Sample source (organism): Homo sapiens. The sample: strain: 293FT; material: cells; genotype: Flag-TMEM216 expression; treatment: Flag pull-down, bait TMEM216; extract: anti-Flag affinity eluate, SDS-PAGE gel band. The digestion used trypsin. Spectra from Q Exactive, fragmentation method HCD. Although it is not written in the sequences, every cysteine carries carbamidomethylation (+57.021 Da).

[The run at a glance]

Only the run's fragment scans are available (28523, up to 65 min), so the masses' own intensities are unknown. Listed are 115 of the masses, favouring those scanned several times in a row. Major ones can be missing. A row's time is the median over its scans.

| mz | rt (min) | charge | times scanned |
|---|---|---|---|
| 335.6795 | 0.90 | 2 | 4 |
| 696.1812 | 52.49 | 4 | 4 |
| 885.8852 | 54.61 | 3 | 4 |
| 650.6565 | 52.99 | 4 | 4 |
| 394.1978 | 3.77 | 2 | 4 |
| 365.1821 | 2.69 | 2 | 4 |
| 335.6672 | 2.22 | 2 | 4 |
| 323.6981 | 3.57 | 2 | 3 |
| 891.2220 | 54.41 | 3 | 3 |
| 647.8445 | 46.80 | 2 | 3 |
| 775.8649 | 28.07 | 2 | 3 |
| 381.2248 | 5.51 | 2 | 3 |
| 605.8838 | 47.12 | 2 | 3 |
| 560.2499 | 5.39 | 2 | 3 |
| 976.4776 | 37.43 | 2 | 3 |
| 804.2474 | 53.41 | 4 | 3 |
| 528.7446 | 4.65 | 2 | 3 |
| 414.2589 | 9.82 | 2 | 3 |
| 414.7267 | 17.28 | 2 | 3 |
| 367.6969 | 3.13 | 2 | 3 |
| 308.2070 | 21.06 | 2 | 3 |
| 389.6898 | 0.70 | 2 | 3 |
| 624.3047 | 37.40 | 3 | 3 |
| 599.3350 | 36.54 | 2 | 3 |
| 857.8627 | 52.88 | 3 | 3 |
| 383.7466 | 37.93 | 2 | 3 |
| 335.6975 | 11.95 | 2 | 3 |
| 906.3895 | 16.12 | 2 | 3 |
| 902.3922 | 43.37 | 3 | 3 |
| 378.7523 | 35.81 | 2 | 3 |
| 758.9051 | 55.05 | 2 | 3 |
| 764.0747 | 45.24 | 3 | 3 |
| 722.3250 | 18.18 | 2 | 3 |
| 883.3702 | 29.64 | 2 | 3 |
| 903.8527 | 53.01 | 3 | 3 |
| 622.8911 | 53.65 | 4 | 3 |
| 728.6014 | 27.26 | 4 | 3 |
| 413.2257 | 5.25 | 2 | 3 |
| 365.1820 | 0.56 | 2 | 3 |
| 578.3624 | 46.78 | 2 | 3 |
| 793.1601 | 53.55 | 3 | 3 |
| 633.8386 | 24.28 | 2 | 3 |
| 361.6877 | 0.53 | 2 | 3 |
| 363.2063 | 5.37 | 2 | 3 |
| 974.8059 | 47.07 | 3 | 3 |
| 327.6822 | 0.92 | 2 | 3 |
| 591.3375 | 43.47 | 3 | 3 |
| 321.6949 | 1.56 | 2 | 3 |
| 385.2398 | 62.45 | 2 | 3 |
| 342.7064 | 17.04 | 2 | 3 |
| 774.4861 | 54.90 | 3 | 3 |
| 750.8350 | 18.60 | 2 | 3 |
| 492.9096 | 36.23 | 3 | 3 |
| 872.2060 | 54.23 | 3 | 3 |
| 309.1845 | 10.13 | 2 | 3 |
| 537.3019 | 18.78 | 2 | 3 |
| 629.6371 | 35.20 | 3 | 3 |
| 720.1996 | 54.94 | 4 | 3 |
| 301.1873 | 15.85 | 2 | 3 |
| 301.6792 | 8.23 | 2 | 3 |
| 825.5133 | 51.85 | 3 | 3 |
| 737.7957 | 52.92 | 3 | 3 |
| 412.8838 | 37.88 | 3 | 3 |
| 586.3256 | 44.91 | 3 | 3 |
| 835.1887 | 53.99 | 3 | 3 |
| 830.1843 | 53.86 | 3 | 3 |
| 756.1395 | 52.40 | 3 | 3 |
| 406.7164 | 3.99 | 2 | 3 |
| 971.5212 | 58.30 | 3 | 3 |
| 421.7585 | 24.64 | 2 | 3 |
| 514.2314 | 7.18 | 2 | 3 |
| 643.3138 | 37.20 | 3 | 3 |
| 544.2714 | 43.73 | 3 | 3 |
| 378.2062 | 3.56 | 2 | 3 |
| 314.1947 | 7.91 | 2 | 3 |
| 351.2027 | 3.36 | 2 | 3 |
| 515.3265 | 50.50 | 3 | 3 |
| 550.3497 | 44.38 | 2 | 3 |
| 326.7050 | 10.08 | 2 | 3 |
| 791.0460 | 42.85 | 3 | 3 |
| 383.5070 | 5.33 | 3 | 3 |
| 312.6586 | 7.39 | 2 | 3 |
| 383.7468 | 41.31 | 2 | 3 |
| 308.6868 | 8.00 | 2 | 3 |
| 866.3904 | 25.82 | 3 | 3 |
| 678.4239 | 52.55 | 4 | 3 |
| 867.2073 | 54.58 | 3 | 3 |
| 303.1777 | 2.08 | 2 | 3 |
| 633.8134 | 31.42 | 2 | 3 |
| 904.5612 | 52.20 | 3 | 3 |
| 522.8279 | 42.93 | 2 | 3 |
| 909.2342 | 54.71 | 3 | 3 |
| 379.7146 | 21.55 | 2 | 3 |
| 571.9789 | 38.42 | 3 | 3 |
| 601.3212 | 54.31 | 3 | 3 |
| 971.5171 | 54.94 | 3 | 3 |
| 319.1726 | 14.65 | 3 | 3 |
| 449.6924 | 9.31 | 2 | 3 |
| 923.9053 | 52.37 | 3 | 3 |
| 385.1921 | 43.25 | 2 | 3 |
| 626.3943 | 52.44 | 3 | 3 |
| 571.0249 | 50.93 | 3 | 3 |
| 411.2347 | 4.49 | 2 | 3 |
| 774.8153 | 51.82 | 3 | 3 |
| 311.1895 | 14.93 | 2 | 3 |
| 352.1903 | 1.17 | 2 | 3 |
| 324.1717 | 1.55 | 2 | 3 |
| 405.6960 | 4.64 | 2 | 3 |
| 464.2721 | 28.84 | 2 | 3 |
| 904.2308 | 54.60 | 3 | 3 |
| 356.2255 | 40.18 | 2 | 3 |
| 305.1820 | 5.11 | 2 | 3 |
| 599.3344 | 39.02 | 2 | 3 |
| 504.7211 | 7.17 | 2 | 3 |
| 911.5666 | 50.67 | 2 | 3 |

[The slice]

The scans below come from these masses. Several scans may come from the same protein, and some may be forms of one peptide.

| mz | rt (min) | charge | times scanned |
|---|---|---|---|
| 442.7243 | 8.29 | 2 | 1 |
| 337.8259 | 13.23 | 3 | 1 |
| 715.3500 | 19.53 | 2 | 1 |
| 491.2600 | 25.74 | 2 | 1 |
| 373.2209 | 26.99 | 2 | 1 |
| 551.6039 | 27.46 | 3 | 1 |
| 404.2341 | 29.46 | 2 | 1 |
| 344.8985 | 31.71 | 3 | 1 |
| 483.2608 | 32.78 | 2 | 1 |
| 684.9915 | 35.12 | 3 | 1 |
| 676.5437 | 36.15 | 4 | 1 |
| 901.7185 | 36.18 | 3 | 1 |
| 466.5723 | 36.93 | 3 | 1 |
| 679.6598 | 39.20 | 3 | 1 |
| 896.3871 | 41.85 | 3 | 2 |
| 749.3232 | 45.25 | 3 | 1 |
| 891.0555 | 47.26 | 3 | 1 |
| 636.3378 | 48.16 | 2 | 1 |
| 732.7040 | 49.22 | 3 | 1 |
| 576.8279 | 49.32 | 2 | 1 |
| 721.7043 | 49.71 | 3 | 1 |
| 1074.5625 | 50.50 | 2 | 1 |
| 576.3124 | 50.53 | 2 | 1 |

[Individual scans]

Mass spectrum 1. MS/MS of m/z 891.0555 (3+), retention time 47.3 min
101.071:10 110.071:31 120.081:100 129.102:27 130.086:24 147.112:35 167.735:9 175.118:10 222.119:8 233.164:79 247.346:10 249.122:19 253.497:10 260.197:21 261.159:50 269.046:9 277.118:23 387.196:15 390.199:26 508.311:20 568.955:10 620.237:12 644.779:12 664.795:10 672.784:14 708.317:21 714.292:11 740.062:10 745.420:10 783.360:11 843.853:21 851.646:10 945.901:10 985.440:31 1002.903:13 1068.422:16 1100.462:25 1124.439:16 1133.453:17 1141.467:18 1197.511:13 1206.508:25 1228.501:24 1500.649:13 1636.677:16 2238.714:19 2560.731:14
Top hit: LFEFMHETHDGVQDMACDTFIK
Confidence: 0.90
From: Exportin-1 (XPO1, O14980)
What each peak is: 120.081 Imm-F; 233.164 a2; 261.159 b2; 147.112 y1; 985.440 y8; 110.071 Imm-H; 129.102 y1-18; 390.199 b3; 1100.462 y9; 1206.508 b20^2+; 1228.501 y10; 130.086 y1-17; 277.118 int. FE; 843.853 b14^2+; 260.197 y2; 508.311 y4; 249.122 int. TF; 1141.467 y19^2+; 1124.439 b19-17^2+; 1636.677 y14; 672.784 b11^2+; 1197.511 y20-17^2+; 783.360 y6; 101.071 Imm-Q

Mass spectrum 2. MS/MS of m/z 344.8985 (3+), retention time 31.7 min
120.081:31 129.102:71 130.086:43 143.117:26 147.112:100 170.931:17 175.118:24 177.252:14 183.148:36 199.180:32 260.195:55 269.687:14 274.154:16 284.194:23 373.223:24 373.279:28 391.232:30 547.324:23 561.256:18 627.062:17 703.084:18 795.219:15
Top hit: KYVVGLIIK
Confidence: 0.99
From: Exportin-1 (XPO1, O14980)
What each peak is: 147.112 y1; 129.102 y1-18; 260.195 y2; 130.086 y1-17; 391.232 b3; 373.279 y3; 373.223 b3-18; 547.324 b5; 284.194 int. GLI; 274.154 b2-18

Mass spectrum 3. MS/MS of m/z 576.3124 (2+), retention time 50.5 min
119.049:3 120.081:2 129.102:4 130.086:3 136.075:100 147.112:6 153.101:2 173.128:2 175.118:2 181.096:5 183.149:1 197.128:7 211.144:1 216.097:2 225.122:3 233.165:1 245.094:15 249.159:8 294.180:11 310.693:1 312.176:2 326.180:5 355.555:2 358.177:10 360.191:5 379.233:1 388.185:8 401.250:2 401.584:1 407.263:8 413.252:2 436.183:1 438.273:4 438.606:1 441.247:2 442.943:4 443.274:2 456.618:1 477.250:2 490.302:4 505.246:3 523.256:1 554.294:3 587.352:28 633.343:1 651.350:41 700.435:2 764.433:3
Top hit: (-17.03)-QLYLPM(+15.99)LFK
Confidence: 0.99
From: Exportin-1 (XPO1, O14980)
What each peak is: 136.075 Imm-Y; 651.350 y5; 587.352 y5-64; 245.094 int. PM(+15.99); 294.180 y2; 358.177 int. LPM(+15.99); 388.185 b3; 407.263 y3; 197.128 a2; 147.112 y1; 360.191 a3; 326.180 y5^2+; 490.302 y4-64; 129.102 y1-18; 225.122 b2; 505.246 int. PM(+15.99)LF; 554.294 y4; 130.086 y1-17; 764.433 y6; 700.435 y6-64; 120.081 Imm-F; 211.144 int. LP; 183.149 int. LP-28

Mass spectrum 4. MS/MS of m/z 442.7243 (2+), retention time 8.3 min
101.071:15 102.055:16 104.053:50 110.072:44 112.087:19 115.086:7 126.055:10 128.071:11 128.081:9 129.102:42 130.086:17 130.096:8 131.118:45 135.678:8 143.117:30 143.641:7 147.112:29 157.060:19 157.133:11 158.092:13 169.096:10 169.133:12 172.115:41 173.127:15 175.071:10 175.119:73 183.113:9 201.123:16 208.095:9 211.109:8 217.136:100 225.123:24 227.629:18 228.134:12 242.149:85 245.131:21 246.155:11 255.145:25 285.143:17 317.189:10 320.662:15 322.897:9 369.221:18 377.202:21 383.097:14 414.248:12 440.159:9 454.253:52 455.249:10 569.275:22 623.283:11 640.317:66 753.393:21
Top hit: MLADHAAR
Confidence: 0.99
From: Exportin-1 (XPO1, O14980)
What each peak is: 217.136 a2; 175.119 y1; 640.317 y6; 454.253 y4; 104.053 Imm-M; 110.072 Imm-H; 569.275 y5; 377.202 y7^2+; 753.393 y7; 245.131 b2; 112.087 Imm-R-17; 227.629 y4^2+; 285.143 y5^2+; 320.662 y6^2+; 158.092 y1-17; 623.283 y6-17; 246.155 y2; 317.189 y3

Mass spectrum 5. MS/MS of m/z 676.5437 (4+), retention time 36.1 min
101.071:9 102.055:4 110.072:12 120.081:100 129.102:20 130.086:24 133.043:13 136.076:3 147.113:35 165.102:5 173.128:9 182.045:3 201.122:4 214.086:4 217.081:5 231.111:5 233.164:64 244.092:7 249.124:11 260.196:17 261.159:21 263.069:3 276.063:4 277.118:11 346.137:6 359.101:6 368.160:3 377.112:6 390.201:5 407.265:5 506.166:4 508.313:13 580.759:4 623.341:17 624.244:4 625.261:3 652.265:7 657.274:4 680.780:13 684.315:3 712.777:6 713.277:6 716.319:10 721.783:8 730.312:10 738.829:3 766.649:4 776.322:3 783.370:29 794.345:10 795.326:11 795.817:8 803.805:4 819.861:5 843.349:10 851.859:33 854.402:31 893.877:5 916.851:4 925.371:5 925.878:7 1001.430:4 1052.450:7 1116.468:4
Compared with scan 1, this peptide measures about 32.00 Da heavier. Recurring here: scan 1's b2, b3, y1, y2, y4 and y6.
Top hit: LFEFM(+15.99)HETHDGVQDM(+15.99)ACDTFIK
Confidence: 0.99
From: Exportin-1 (XPO1, O14980)
What each peak is: 120.081 Imm-F; 233.164 a2; 147.113 y1; 851.859 b14^2+; 854.402 y7; 783.370 y6; 130.086 y1-17; 261.159 b2; 129.102 y1-18; 260.196 y2; 623.341 y5; 133.043 Imm-C(cam); 680.780 b11^2+; 508.313 y4; 110.072 Imm-H; 249.124 int. TF; 277.118 int. FE; 730.312 b12^2+; 843.349 b14-17^2+; 794.345 b13^2+; 101.071 Imm-Q; 652.265 b10^2+; 925.878 b15^2+ iso1; 244.092 int. QD; 359.101 int. CDT-18; 377.112 int. CDT; 407.265 y3; 217.081 int. DT; 925.371 b15^2+; 231.111 int. TF-18; 390.201 b3; 1116.468 y9; 102.055 Imm-E; 1001.430 y8; 916.851 b15-17^2+; 276.063 int. CD; 263.069 int. DM(+15.99); 684.315 b5

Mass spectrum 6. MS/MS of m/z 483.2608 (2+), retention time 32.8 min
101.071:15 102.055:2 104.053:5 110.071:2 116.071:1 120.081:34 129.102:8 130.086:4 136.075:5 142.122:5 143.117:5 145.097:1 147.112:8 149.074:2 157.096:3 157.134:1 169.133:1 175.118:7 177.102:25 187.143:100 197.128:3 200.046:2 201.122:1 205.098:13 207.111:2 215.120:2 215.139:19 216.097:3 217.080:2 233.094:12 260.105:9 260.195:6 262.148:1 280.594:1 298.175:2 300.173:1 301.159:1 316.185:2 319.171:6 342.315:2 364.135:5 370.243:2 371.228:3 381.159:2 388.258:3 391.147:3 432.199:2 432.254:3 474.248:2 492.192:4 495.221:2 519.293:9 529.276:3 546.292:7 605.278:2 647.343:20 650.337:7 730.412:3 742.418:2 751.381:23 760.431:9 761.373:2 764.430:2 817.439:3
Top hit: TLTMMQLK
Confidence: 0.99
From: Exportin-1 (XPO1, O14980)
What each peak is: 187.143 a2; 751.381 y6; 215.139 b2; 101.071 Imm-Q; 205.098 int. TM-28; 233.094 int. TM; 260.105 int. MQ; 519.293 y4; 129.102 y1-18; 147.112 y1; 650.337 y5; 260.195 y2; 104.053 Imm-M; 364.135 int. TMM; 492.192 int. TMMQ; 130.086 y1-17; 391.147 int. MMQ; 371.228 y3-17; 197.128 b2-18; 388.258 y3; 298.175 b3-18; 316.185 b3; 474.248 precursor-18^2+; 370.243 y3-18

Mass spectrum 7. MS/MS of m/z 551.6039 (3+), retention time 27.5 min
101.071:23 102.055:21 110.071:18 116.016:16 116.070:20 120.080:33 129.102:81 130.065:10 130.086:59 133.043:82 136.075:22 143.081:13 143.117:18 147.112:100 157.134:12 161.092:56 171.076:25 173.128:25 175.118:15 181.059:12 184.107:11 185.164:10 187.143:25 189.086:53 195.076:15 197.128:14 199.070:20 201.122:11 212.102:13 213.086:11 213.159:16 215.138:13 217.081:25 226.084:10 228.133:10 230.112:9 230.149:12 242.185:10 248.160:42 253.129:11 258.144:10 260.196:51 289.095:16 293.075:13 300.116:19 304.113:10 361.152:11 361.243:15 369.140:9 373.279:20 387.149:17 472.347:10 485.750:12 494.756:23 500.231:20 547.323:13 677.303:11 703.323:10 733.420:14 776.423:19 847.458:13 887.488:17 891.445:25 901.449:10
Top hit: TSESLCQNNM(+15.99)VILK
Confidence: 0.99
From: Exportin-1 (XPO1, O14980)
What each peak is: 147.112 y1; 133.043 Imm-C(cam); 129.102 y1-18; 130.086 y1-17; 161.092 a2; 189.086 b2; 260.196 y2; 171.076 b2-18; 187.143 y3^2+; 101.071 Imm-Q; 102.055 Imm-E; 373.279 y3; 500.231 b5-18; 300.116 b3-18; 387.149 b4-18; 733.420 y6; 361.152 int. SLC; 304.113 int. SES; 472.347 y4; 242.185 y2-18

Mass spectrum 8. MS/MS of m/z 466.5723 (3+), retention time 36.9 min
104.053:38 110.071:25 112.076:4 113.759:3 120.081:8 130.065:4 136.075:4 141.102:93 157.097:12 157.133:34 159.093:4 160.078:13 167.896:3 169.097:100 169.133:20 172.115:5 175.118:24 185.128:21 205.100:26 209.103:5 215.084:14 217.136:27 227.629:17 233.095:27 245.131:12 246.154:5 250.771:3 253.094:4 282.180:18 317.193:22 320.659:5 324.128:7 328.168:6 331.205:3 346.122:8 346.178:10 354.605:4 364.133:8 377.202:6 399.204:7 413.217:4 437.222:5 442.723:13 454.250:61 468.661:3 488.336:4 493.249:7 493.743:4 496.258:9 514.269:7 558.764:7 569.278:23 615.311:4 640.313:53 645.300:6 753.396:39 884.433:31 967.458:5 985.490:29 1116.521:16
Compared with scan 4, this peptide measures about 513.26 Da heavier. Shared peaks include scan 4's y3, y4, y4^2+, y5, y6, y6^2+, y7 and y7^2+.
Top hit: PAIMTMLADHAAR
Confidence: 0.99
From: Exportin-1 (XPO1, O14980)
What each peak is: 169.097 b2; 141.102 a2; 454.250 y4; 640.313 y6; 753.396 y7; 104.053 Imm-M; 157.133 int. AI-28; 884.433 y8; 985.490 y9; 233.095 int. MT; 217.136 int. IM-28; 205.100 int. MT-28; 110.071 Imm-H; 175.118 y1; 569.278 y5; 317.193 y3; 185.128 int. AI; 282.180 b3; 227.629 y4^2+; 1116.521 y10; 215.084 int. MT-18; 442.723 y8^2+; 245.131 int. IM; 346.178 int. IMT; 496.258 b5-18; 346.122 int. MTM-18; 364.133 int. MTM; 324.128 int. ADH; 558.764 y10^2+; 514.269 b5; 493.249 y9^2+; 328.168 int. IMT-18; 377.202 y7^2+; 645.300 b6; 320.659 y6^2+; 246.154 y2; 437.222 y4-17; 209.103 int. HA; 615.311 y11^2+; 253.094 int. DH; 413.217 b4

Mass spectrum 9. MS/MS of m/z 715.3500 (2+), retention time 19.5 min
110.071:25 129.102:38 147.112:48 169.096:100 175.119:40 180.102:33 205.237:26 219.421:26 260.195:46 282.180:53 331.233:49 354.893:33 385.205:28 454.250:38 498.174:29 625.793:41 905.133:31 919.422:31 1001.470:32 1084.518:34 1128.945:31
Compared with scan 8, this peptide measures about 31.99 Da heavier. Recurring here: scan 8's b2, b3, y1 and y4.
Top hit: PAIM(+15.99)TM(+15.99)LADHAAR
Confidence: 0.90
From: Exportin-1 (XPO1, O14980)
What each peak is: 169.096 b2; 282.180 b3; 175.119 y1; 454.250 y4; 1084.518 y10-64; 1001.470 y9; 110.071 Imm-H

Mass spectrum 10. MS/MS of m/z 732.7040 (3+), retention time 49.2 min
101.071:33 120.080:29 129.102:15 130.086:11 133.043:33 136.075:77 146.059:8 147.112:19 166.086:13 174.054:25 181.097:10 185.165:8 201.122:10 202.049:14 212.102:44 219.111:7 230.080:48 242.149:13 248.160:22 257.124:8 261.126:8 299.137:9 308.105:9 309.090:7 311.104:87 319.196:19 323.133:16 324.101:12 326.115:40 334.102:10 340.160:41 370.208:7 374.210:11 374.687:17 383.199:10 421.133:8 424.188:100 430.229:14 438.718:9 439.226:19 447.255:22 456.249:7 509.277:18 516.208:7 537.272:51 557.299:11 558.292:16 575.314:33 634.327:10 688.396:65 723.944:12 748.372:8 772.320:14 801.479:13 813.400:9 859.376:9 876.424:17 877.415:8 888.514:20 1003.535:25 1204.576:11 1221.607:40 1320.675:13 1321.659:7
Top hit: YM(+15.99)LLPNQVW(+31.99)DSIIQQATK
Confidence: 0.90
From: Exportin-1 (XPO1, O14980)
What each peak is: 424.188 b3; 311.104 b2; 136.075 Imm-Y; 688.396 y6; 537.272 b4; 212.102 int. PN; 340.160 int. PNQ; 1221.607 y10; 575.314 y5; 101.071 Imm-Q; 1003.535 y9; 248.160 y2; 447.255 y4; 888.514 y8; 147.112 y1; 319.196 y3; 439.226 int. PNQV; 509.277 a4; 876.424 b7; 129.102 y1-18; 430.229 y4-17; 772.320 int. PNQVW(+31.99)D; 801.479 y7; 242.149 int. IQ; 1320.675 y11; 557.299 y5-18; 374.210 int. M(+15.99)LL; 130.086 y1-17; 1204.576 y10-17; 634.327 b5; 201.122 int. SI; 334.102 int. W(+31.99)D; 748.372 b6; 261.126 int. M(+15.99)L; 421.133 int. W(+31.99)DS; 257.124 int. QQ; 370.208 int. IQQ

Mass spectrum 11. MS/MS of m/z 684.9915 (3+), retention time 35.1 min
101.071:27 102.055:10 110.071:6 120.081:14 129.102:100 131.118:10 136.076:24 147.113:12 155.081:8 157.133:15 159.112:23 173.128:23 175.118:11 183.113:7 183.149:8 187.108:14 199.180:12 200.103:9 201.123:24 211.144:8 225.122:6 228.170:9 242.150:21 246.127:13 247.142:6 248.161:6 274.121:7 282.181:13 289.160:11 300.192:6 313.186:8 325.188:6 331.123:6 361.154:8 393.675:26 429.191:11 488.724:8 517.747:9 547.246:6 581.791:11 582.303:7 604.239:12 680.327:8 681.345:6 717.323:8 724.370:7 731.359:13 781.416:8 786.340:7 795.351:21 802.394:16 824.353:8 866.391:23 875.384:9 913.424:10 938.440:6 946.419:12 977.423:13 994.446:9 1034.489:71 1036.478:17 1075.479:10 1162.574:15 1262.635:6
Top hit: CLSENISAAIQAN(+0.98)GEM(+15.99)VTK
Confidence: 0.99
From: Exportin-1 (XPO1, O14980)
What each peak is: 129.102 y1-18; 101.071 Imm-Q; 866.391 y8; 795.351 y7; 802.394 y8-64; 731.359 y7-64; 977.423 y9-17; 246.127 a2; 147.113 y1; 604.239 b5; 946.419 b9; 102.055 Imm-E; 994.446 y9; 875.384 b8; 717.323 b6; 313.186 int. AIQ; 361.154 b3; 680.327 y6; 488.724 y9-18^2+; 786.340 b7-18; 274.121 b2; 331.123 int. SEN; 938.440 y18-17^2+; 248.161 y2

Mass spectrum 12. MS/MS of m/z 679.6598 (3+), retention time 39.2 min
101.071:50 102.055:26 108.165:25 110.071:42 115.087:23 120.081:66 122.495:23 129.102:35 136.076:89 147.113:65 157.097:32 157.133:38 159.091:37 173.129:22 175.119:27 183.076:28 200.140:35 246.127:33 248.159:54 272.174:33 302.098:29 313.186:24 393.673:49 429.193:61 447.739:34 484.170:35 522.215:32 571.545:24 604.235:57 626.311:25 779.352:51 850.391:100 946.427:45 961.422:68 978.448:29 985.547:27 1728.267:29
Against scan 11, the neutral mass is about 16.00 Da lighter. Recurring here: scan 11's b5, b9, y1 and y2. Shifted by that mass: that scan's y7 to 779.352, y8 to 850.391, y9 to 978.448.
Top hit: CLSENISAAIQAN(+0.98)GEMVTK
Confidence: 0.80
From: Exportin-1 (XPO1, O14980), if the peptide is right
What each peak is: 850.391 y8; 961.422 y9-17; 147.113 y1; 604.235 b5; 248.159 y2; 779.352 y7; 101.071 Imm-Q; 946.427 b9; 129.102 y1-18; 246.127 a2; 302.098 int. N(+0.98)GE; 978.448 y9; 102.055 Imm-E; 626.311 y18^3+; 313.186 int. AIQ

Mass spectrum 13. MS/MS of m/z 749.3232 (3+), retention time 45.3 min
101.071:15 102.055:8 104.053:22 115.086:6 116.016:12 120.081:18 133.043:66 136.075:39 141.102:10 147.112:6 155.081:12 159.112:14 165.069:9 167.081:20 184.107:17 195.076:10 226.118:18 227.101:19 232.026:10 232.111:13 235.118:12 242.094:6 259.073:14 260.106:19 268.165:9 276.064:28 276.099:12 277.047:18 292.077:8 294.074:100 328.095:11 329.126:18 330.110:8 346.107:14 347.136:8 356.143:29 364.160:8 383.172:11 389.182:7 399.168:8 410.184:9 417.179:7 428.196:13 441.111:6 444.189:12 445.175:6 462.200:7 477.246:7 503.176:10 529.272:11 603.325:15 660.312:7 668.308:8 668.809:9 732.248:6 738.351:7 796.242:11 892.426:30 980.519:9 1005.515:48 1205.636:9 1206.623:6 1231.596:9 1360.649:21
Top hit: QMSVPGIFNPHEIPEEM(+15.99)CD
Confidence: 0.85
From: Exportin-1 (XPO1, O14980)
What each peak is: 294.074 y2; 133.043 Imm-C(cam); 356.143 int. PEE; 276.064 y2-18; 104.053 Imm-M; 260.106 b2; 120.081 Imm-F; 329.126 b3-18; 101.071 a1; 428.196 b4-18; 232.111 a2; 529.272 int. PGIFN; 796.242 y6; 503.176 int. PEEM(+15.99); 268.165 int. PGI; 364.160 int. PHE; 102.055 Imm-E; 330.110 b3-17; 347.136 b3; 477.246 int. PHEI; 660.312 b12-18^2+; 441.111 y3; 242.094 b2-18; 732.248 y6-64

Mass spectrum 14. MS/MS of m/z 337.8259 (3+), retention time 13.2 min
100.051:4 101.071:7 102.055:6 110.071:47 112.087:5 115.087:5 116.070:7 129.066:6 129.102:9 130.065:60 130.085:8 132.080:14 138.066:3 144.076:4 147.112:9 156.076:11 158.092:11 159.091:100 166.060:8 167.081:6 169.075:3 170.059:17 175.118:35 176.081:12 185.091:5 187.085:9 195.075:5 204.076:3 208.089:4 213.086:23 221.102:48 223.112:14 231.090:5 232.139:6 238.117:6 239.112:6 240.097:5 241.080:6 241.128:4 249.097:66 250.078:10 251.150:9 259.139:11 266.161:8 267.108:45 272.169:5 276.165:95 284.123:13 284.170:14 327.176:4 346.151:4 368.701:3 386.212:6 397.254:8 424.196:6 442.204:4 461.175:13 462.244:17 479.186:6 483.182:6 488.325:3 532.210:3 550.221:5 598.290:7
Top hit: EHPDAWTR
Confidence: 0.99
From: Exportin-1 (XPO1, O14980)
What each peak is: 159.091 Imm-W; 276.165 y2; 249.097 b2-18; 110.071 Imm-H; 267.108 b2; 175.118 y1; 213.086 int. PD; 462.244 y3; 223.112 y3-17^2+; 284.123 int. PDA; 461.175 b4-18; 158.092 y1-17; 259.139 y2-17; 479.186 b4; 239.112 a2; 102.055 a1; 240.097 b4^2+; 231.090 b4-18^2+; 185.091 int. PD-28; 112.087 Imm-R-17; 550.221 b5; 346.151 b3-18; 532.210 b5-18

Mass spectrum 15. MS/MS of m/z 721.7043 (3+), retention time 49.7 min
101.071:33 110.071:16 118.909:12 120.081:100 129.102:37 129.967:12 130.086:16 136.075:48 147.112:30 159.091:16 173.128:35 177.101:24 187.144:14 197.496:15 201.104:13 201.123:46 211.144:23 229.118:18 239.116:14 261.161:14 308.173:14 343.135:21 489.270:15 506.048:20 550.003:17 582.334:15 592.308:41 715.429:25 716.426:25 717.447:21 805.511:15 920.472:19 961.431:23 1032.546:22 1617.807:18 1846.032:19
Top hit: unassigned

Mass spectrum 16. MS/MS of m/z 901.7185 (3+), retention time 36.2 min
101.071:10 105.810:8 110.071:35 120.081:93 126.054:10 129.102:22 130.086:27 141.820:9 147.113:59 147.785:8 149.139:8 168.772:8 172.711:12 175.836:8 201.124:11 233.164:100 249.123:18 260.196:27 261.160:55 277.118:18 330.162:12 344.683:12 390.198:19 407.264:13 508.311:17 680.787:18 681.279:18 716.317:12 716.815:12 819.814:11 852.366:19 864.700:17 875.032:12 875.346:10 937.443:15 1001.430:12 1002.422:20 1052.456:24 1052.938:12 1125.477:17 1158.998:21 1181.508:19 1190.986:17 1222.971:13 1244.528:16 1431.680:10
Same neutral mass as scan 5, at another charge and at about the same time. Recurring here: that scan's b2, b3, b11^2+, y1, y2, y3, y4 and y8.
Top hit: LFEFM(+15.99)HETHDGVQDM(+15.99)ACDTFIK
Confidence: 0.90
From: Exportin-1 (XPO1, O14980)
What each peak is: 233.164 a2; 120.081 Imm-F; 147.113 y1; 261.160 b2; 110.071 Imm-H; 130.086 y1-17; 260.196 y2; 129.102 y1-18; 390.198 b3; 249.123 int. TF; 680.787 b11^2+; 277.118 int. FE; 508.311 y4; 1244.528 y10; 937.443 y8-64; 407.264 y3; 1001.430 y8; 101.071 Imm-Q

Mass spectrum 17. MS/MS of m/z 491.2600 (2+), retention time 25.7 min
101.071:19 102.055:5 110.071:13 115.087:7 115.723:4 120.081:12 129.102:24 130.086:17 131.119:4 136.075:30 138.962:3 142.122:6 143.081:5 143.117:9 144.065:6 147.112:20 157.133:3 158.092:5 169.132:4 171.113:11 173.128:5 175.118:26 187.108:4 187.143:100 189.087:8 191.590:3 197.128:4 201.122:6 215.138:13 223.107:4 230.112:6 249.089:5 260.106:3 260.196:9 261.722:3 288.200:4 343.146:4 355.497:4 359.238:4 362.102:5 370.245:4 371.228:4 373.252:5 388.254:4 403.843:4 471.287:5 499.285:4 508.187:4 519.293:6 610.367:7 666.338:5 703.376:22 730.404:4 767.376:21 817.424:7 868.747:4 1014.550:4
Relative to scan 6, this peptide measures about 16.00 Da heavier. Recurring here: scan 6's b2, y1, y2, y3 and y4. Moved by the same mass: that scan's y6 to 767.376.
Top hit: TLTM(+15.99)MQLK
Confidence: 0.95
From: Exportin-1 (XPO1, O14980)
What each peak is: 187.143 a2; 129.102 y1-18; 703.376 y6-64; 767.376 y6; 147.112 y1; 101.071 Imm-Q; 130.086 y1-17; 215.138 b2; 260.196 y2; 519.293 y4; 370.245 y3-18; 388.254 y3; 371.228 y3-17; 508.187 int. TM(+15.99)MQ; 197.128 b2-18

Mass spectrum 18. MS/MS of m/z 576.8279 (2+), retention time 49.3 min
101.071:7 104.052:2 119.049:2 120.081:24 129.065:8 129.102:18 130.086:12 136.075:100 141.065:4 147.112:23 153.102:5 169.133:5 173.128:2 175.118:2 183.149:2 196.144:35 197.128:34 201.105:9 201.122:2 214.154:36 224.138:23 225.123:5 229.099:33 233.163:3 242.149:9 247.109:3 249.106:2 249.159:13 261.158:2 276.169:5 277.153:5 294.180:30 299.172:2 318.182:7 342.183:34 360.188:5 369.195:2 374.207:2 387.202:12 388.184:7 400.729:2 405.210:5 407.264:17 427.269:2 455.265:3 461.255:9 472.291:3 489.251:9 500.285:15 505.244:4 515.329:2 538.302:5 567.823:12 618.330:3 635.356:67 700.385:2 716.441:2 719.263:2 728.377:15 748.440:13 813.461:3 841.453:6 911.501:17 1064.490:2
Compared with scan 3, the neutral mass is about 1.03 Da heavier. Shared peaks include that scan's y1, y2 and y3.
Top hit: QLYLPMLFK
Confidence: 0.99
From: Exportin-1 (XPO1, O14980)
What each peak is: 136.075 Imm-Y; 635.356 y5; 214.154 a2; 342.183 int. LPM; 229.099 int. PM; 294.180 y2; 120.081 Imm-F; 147.112 y1; 224.138 b2-18; 129.102 y1-18; 911.501 y7; 407.264 y3; 728.377 b6-18; 500.285 b4-18; 748.440 y6; 130.086 y1-17; 387.202 b3-18; 567.823 precursor-18^2+; 201.105 int. PM-28; 242.149 b2; 489.251 int. PMLF; 101.071 a1; 318.182 y5^2+; 388.184 b3-17; 841.453 b7-18; 538.302 y4; 225.123 b2-17; 277.153 y2-17; 405.210 b3; 276.169 y2-18; 505.244 int. YLPM; 618.330 y5-17; 233.163 int. LF-28; 455.265 int. LPML; 374.207 int. YLP; 261.158 int. LF; 104.052 Imm-M

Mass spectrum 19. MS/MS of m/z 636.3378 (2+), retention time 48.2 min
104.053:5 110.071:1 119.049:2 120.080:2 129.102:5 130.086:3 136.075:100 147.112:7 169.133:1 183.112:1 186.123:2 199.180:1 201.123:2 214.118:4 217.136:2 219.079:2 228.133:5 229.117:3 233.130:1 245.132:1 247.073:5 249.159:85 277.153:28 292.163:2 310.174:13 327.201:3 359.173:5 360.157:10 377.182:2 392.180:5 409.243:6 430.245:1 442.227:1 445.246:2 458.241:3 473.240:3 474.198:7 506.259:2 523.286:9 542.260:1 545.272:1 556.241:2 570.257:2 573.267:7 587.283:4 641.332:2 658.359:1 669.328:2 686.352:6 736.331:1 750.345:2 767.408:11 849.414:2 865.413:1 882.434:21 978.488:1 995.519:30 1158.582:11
Top hit: IYLDMLNVYK
Confidence: 0.99
From: Exportin-1 (XPO1, O14980)
What each peak is: 136.075 Imm-Y; 249.159 a2; 995.519 y8; 277.153 b2; 882.434 y7; 310.174 y2; 1158.582 y9; 767.408 y6; 360.157 int. LDM; 523.286 y4; 474.198 int. DMLN; 147.112 y1; 409.243 y3; 247.073 int. DM; 228.133 int. LN; 104.053 Imm-M; 392.180 int. YLD; 129.102 y1-18; 359.173 int. MLN; 214.118 int. NV; 130.086 y1-17; 229.117 int. LD; 327.201 int. LNV; 473.240 int. LDML; 458.241 int. MLNV; 186.123 int. NV-28; 506.259 y4-17; 292.163 y2-18; 201.123 int. LD-28; 219.079 int. DM-28; 217.136 int. ML-28; 377.182 int. NVY; 245.132 int. ML; 978.488 y8-17; 865.413 y7-17

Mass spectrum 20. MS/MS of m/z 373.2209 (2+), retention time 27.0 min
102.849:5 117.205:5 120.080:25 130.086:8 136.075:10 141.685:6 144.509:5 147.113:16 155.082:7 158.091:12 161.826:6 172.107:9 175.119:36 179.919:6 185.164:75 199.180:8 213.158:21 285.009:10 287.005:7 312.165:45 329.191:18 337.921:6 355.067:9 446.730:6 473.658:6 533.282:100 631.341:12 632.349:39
Top hit: IVGFPGR
Confidence: 0.90
From: Exostosin-like 3 (EXTL3, O43909) (or a close relative)
What each peak is: 533.282 y5; 185.164 a2; 312.165 y3-17; 632.349 y6; 175.119 y1; 120.080 Imm-F; 213.158 b2; 329.191 y3; 158.091 y1-17; 155.082 int. PG

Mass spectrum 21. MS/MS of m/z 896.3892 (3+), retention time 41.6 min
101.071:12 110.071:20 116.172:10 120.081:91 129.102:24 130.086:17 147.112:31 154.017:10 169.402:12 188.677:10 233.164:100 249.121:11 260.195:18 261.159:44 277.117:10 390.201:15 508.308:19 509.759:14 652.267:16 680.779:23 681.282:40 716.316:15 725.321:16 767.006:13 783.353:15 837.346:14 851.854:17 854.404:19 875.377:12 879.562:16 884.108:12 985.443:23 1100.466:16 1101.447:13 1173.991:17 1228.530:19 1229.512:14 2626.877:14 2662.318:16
Compared with scan 16, this peptide measures about 15.99 Da lighter. The peaks in common include scan 16's b2, b3, b11^2+, y1, y2 and y4. Shifted by that mass: scan 16's y8 to 985.443, y10 to 1228.530.
Top hit: LFEFM(+15.99)HETHDGVQDMACDTFIK
Confidence: 0.99
From: Exportin-1 (XPO1, O14980)
What each peak is: 233.164 a2; 120.081 Imm-F; 261.159 b2; 147.112 y1; 129.102 y1-18; 985.443 y8; 680.779 b11^2+; 110.071 Imm-H; 1228.530 y10; 854.404 y7; 508.308 y4; 260.195 y2; 851.854 b14^2+; 130.086 y1-17; 652.267 b10^2+; 1100.466 y9; 783.353 y6; 390.201 b3; 101.071 Imm-Q; 249.121 int. TF; 277.117 int. FE

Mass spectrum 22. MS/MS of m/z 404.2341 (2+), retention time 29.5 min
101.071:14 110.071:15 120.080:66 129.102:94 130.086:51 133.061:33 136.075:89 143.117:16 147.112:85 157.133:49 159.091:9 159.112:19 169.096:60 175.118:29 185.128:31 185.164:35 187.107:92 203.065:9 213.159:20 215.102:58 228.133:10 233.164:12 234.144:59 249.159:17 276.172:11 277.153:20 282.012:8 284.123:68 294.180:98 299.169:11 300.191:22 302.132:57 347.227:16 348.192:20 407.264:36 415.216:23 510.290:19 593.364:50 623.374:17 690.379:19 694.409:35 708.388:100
Top hit: VDSVLFK
Confidence: 0.99
From: Exostosin-like 3 (EXTL3, O43909)
What each peak is: 708.388 y6; 294.180 y2; 129.102 y1-18; 187.107 a2; 147.112 y1; 284.123 b3-18; 120.080 Imm-F; 215.102 b2; 302.132 b3; 130.086 y1-17; 593.364 y5; 407.264 y3; 185.164 int. VL-28; 415.216 int. DSVL; 300.191 int. SVL; 213.159 int. VL; 277.153 y2-17; 690.379 y6-18; 276.172 y2-18; 203.065 int. DS

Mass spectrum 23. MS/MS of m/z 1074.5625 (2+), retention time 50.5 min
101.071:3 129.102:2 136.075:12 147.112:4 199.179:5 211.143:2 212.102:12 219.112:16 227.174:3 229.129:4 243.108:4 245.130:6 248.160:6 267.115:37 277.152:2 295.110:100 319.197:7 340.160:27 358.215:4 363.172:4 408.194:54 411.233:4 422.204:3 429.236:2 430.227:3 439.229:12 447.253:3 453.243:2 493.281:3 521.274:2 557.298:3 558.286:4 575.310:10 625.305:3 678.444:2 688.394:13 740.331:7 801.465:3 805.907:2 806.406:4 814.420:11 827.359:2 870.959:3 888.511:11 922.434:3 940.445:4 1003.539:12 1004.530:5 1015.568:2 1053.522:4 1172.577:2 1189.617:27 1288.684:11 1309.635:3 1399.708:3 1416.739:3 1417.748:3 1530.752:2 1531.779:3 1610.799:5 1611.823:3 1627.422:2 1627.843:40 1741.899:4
Relative to scan 10, the neutral mass is about 47.98 Da lighter. Recurring here: scan 10's y1, y2, y3, y4, y5, y6, y8 and y9.
Top hit: YMLLPNQVWDSIIQQATK
Confidence: 0.99
From: Exportin-1 (XPO1, O14980)
What each peak is: 295.110 b2; 408.194 b3; 1627.843 y14; 267.115 a2; 1189.617 y10; 340.160 int. PNQ; 688.394 y6; 212.102 int. PN; 439.229 int. PNQV; 1003.539 y9; 136.075 Imm-Y; 888.511 y8; 1288.684 y11; 814.420 y14^2+; 575.310 y5; 319.197 y3; 740.331 int. PNQVWD; 245.130 int. ML; 248.160 y2; 1610.799 y14-17; 199.179 int. LL-28; 243.108 int. NQ; 558.286 y5-17; 806.406 y14-17^2+ iso1; 358.215 int. MLL; 147.112 y1; 870.959 y15^2+; 1399.708 y12-17; 447.253 y4; 1417.748 y12 iso1; 430.227 y4-17; 227.174 int. LL; 625.305 int. PNQVW; 493.281 a4; 557.298 y5-18; 1416.739 y12; 101.071 Imm-Q; 521.274 b4; 129.102 y1-18; 805.907 y14-17^2+; 429.236 int. DSII; 453.243 int. LPNQ; 211.143 int. LP

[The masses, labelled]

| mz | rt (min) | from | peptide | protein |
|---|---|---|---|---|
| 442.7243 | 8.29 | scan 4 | MLADHAAR | XPO1 |
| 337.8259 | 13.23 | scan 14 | EHPDAWTR | XPO1 |
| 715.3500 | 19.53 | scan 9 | PAIM(+15.99)TM(+15.99)LADHAAR | XPO1 |
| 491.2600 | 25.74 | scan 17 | TLTM(+15.99)MQLK | XPO1 |
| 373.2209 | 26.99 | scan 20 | IVGFPGR | EXTL3 (or a close relative) |
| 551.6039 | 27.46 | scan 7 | TSESLCQNNM(+15.99)VILK | XPO1 |
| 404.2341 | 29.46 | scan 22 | VDSVLFK | EXTL3 |
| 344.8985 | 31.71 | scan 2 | KYVVGLIIK | XPO1 |
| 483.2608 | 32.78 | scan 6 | TLTMMQLK | XPO1 |
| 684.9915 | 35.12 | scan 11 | CLSENISAAIQAN(+0.98)GEM(+15.99)VTK | XPO1 |
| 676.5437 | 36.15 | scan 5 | LFEFM(+15.99)HETHDGVQDM(+15.99)ACDTFIK | XPO1 |
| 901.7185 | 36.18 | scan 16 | LFEFM(+15.99)HETHDGVQDM(+15.99)ACDTFIK | XPO1 |
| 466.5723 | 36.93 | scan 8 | PAIMTMLADHAAR | XPO1 |
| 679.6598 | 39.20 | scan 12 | CLSENISAAIQAN(+0.98)GEMVTK (uncertain) | XPO1, if the peptide is right |
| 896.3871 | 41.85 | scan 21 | LFEFM(+15.99)HETHDGVQDMACDTFIK | XPO1 |
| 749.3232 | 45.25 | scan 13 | QMSVPGIFNPHEIPEEM(+15.99)CD | XPO1 |
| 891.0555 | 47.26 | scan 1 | LFEFMHETHDGVQDMACDTFIK | XPO1 |
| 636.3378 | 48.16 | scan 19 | IYLDMLNVYK | XPO1 |
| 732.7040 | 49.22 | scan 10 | YM(+15.99)LLPNQVW(+31.99)DSIIQQATK | XPO1 |
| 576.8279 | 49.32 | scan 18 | QLYLPMLFK | XPO1 |
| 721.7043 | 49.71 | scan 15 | unknown | - |
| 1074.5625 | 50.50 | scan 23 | YMLLPNQVWDSIIQQATK | XPO1 |
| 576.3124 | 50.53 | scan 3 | (-17.03)-QLYLPM(+15.99)LFK | XPO1 |

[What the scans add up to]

- Scans 1, 2, 3, 4, 5, 6, 7, 8, 9, 10, 11, 13, 14, 16, 17, 18, 19, 21 and 23: 12 peptides of Exportin-1 (XPO1, O14980). These scans cover residues 2-14, 55-62, 104-112, 159-172, 288-295, 407-415, 569-590, 657-674, 713-741 and 1053-1071 of its 1071 residues. Scan 12 may belong here too.
- Scans 20 and 22: 2 peptides of Exostosin-like 3 (EXTL3, O43909). These scans cover residues 768-774 and 899-905 of its 919 residues. 1 of the peptides could also come from a close relative.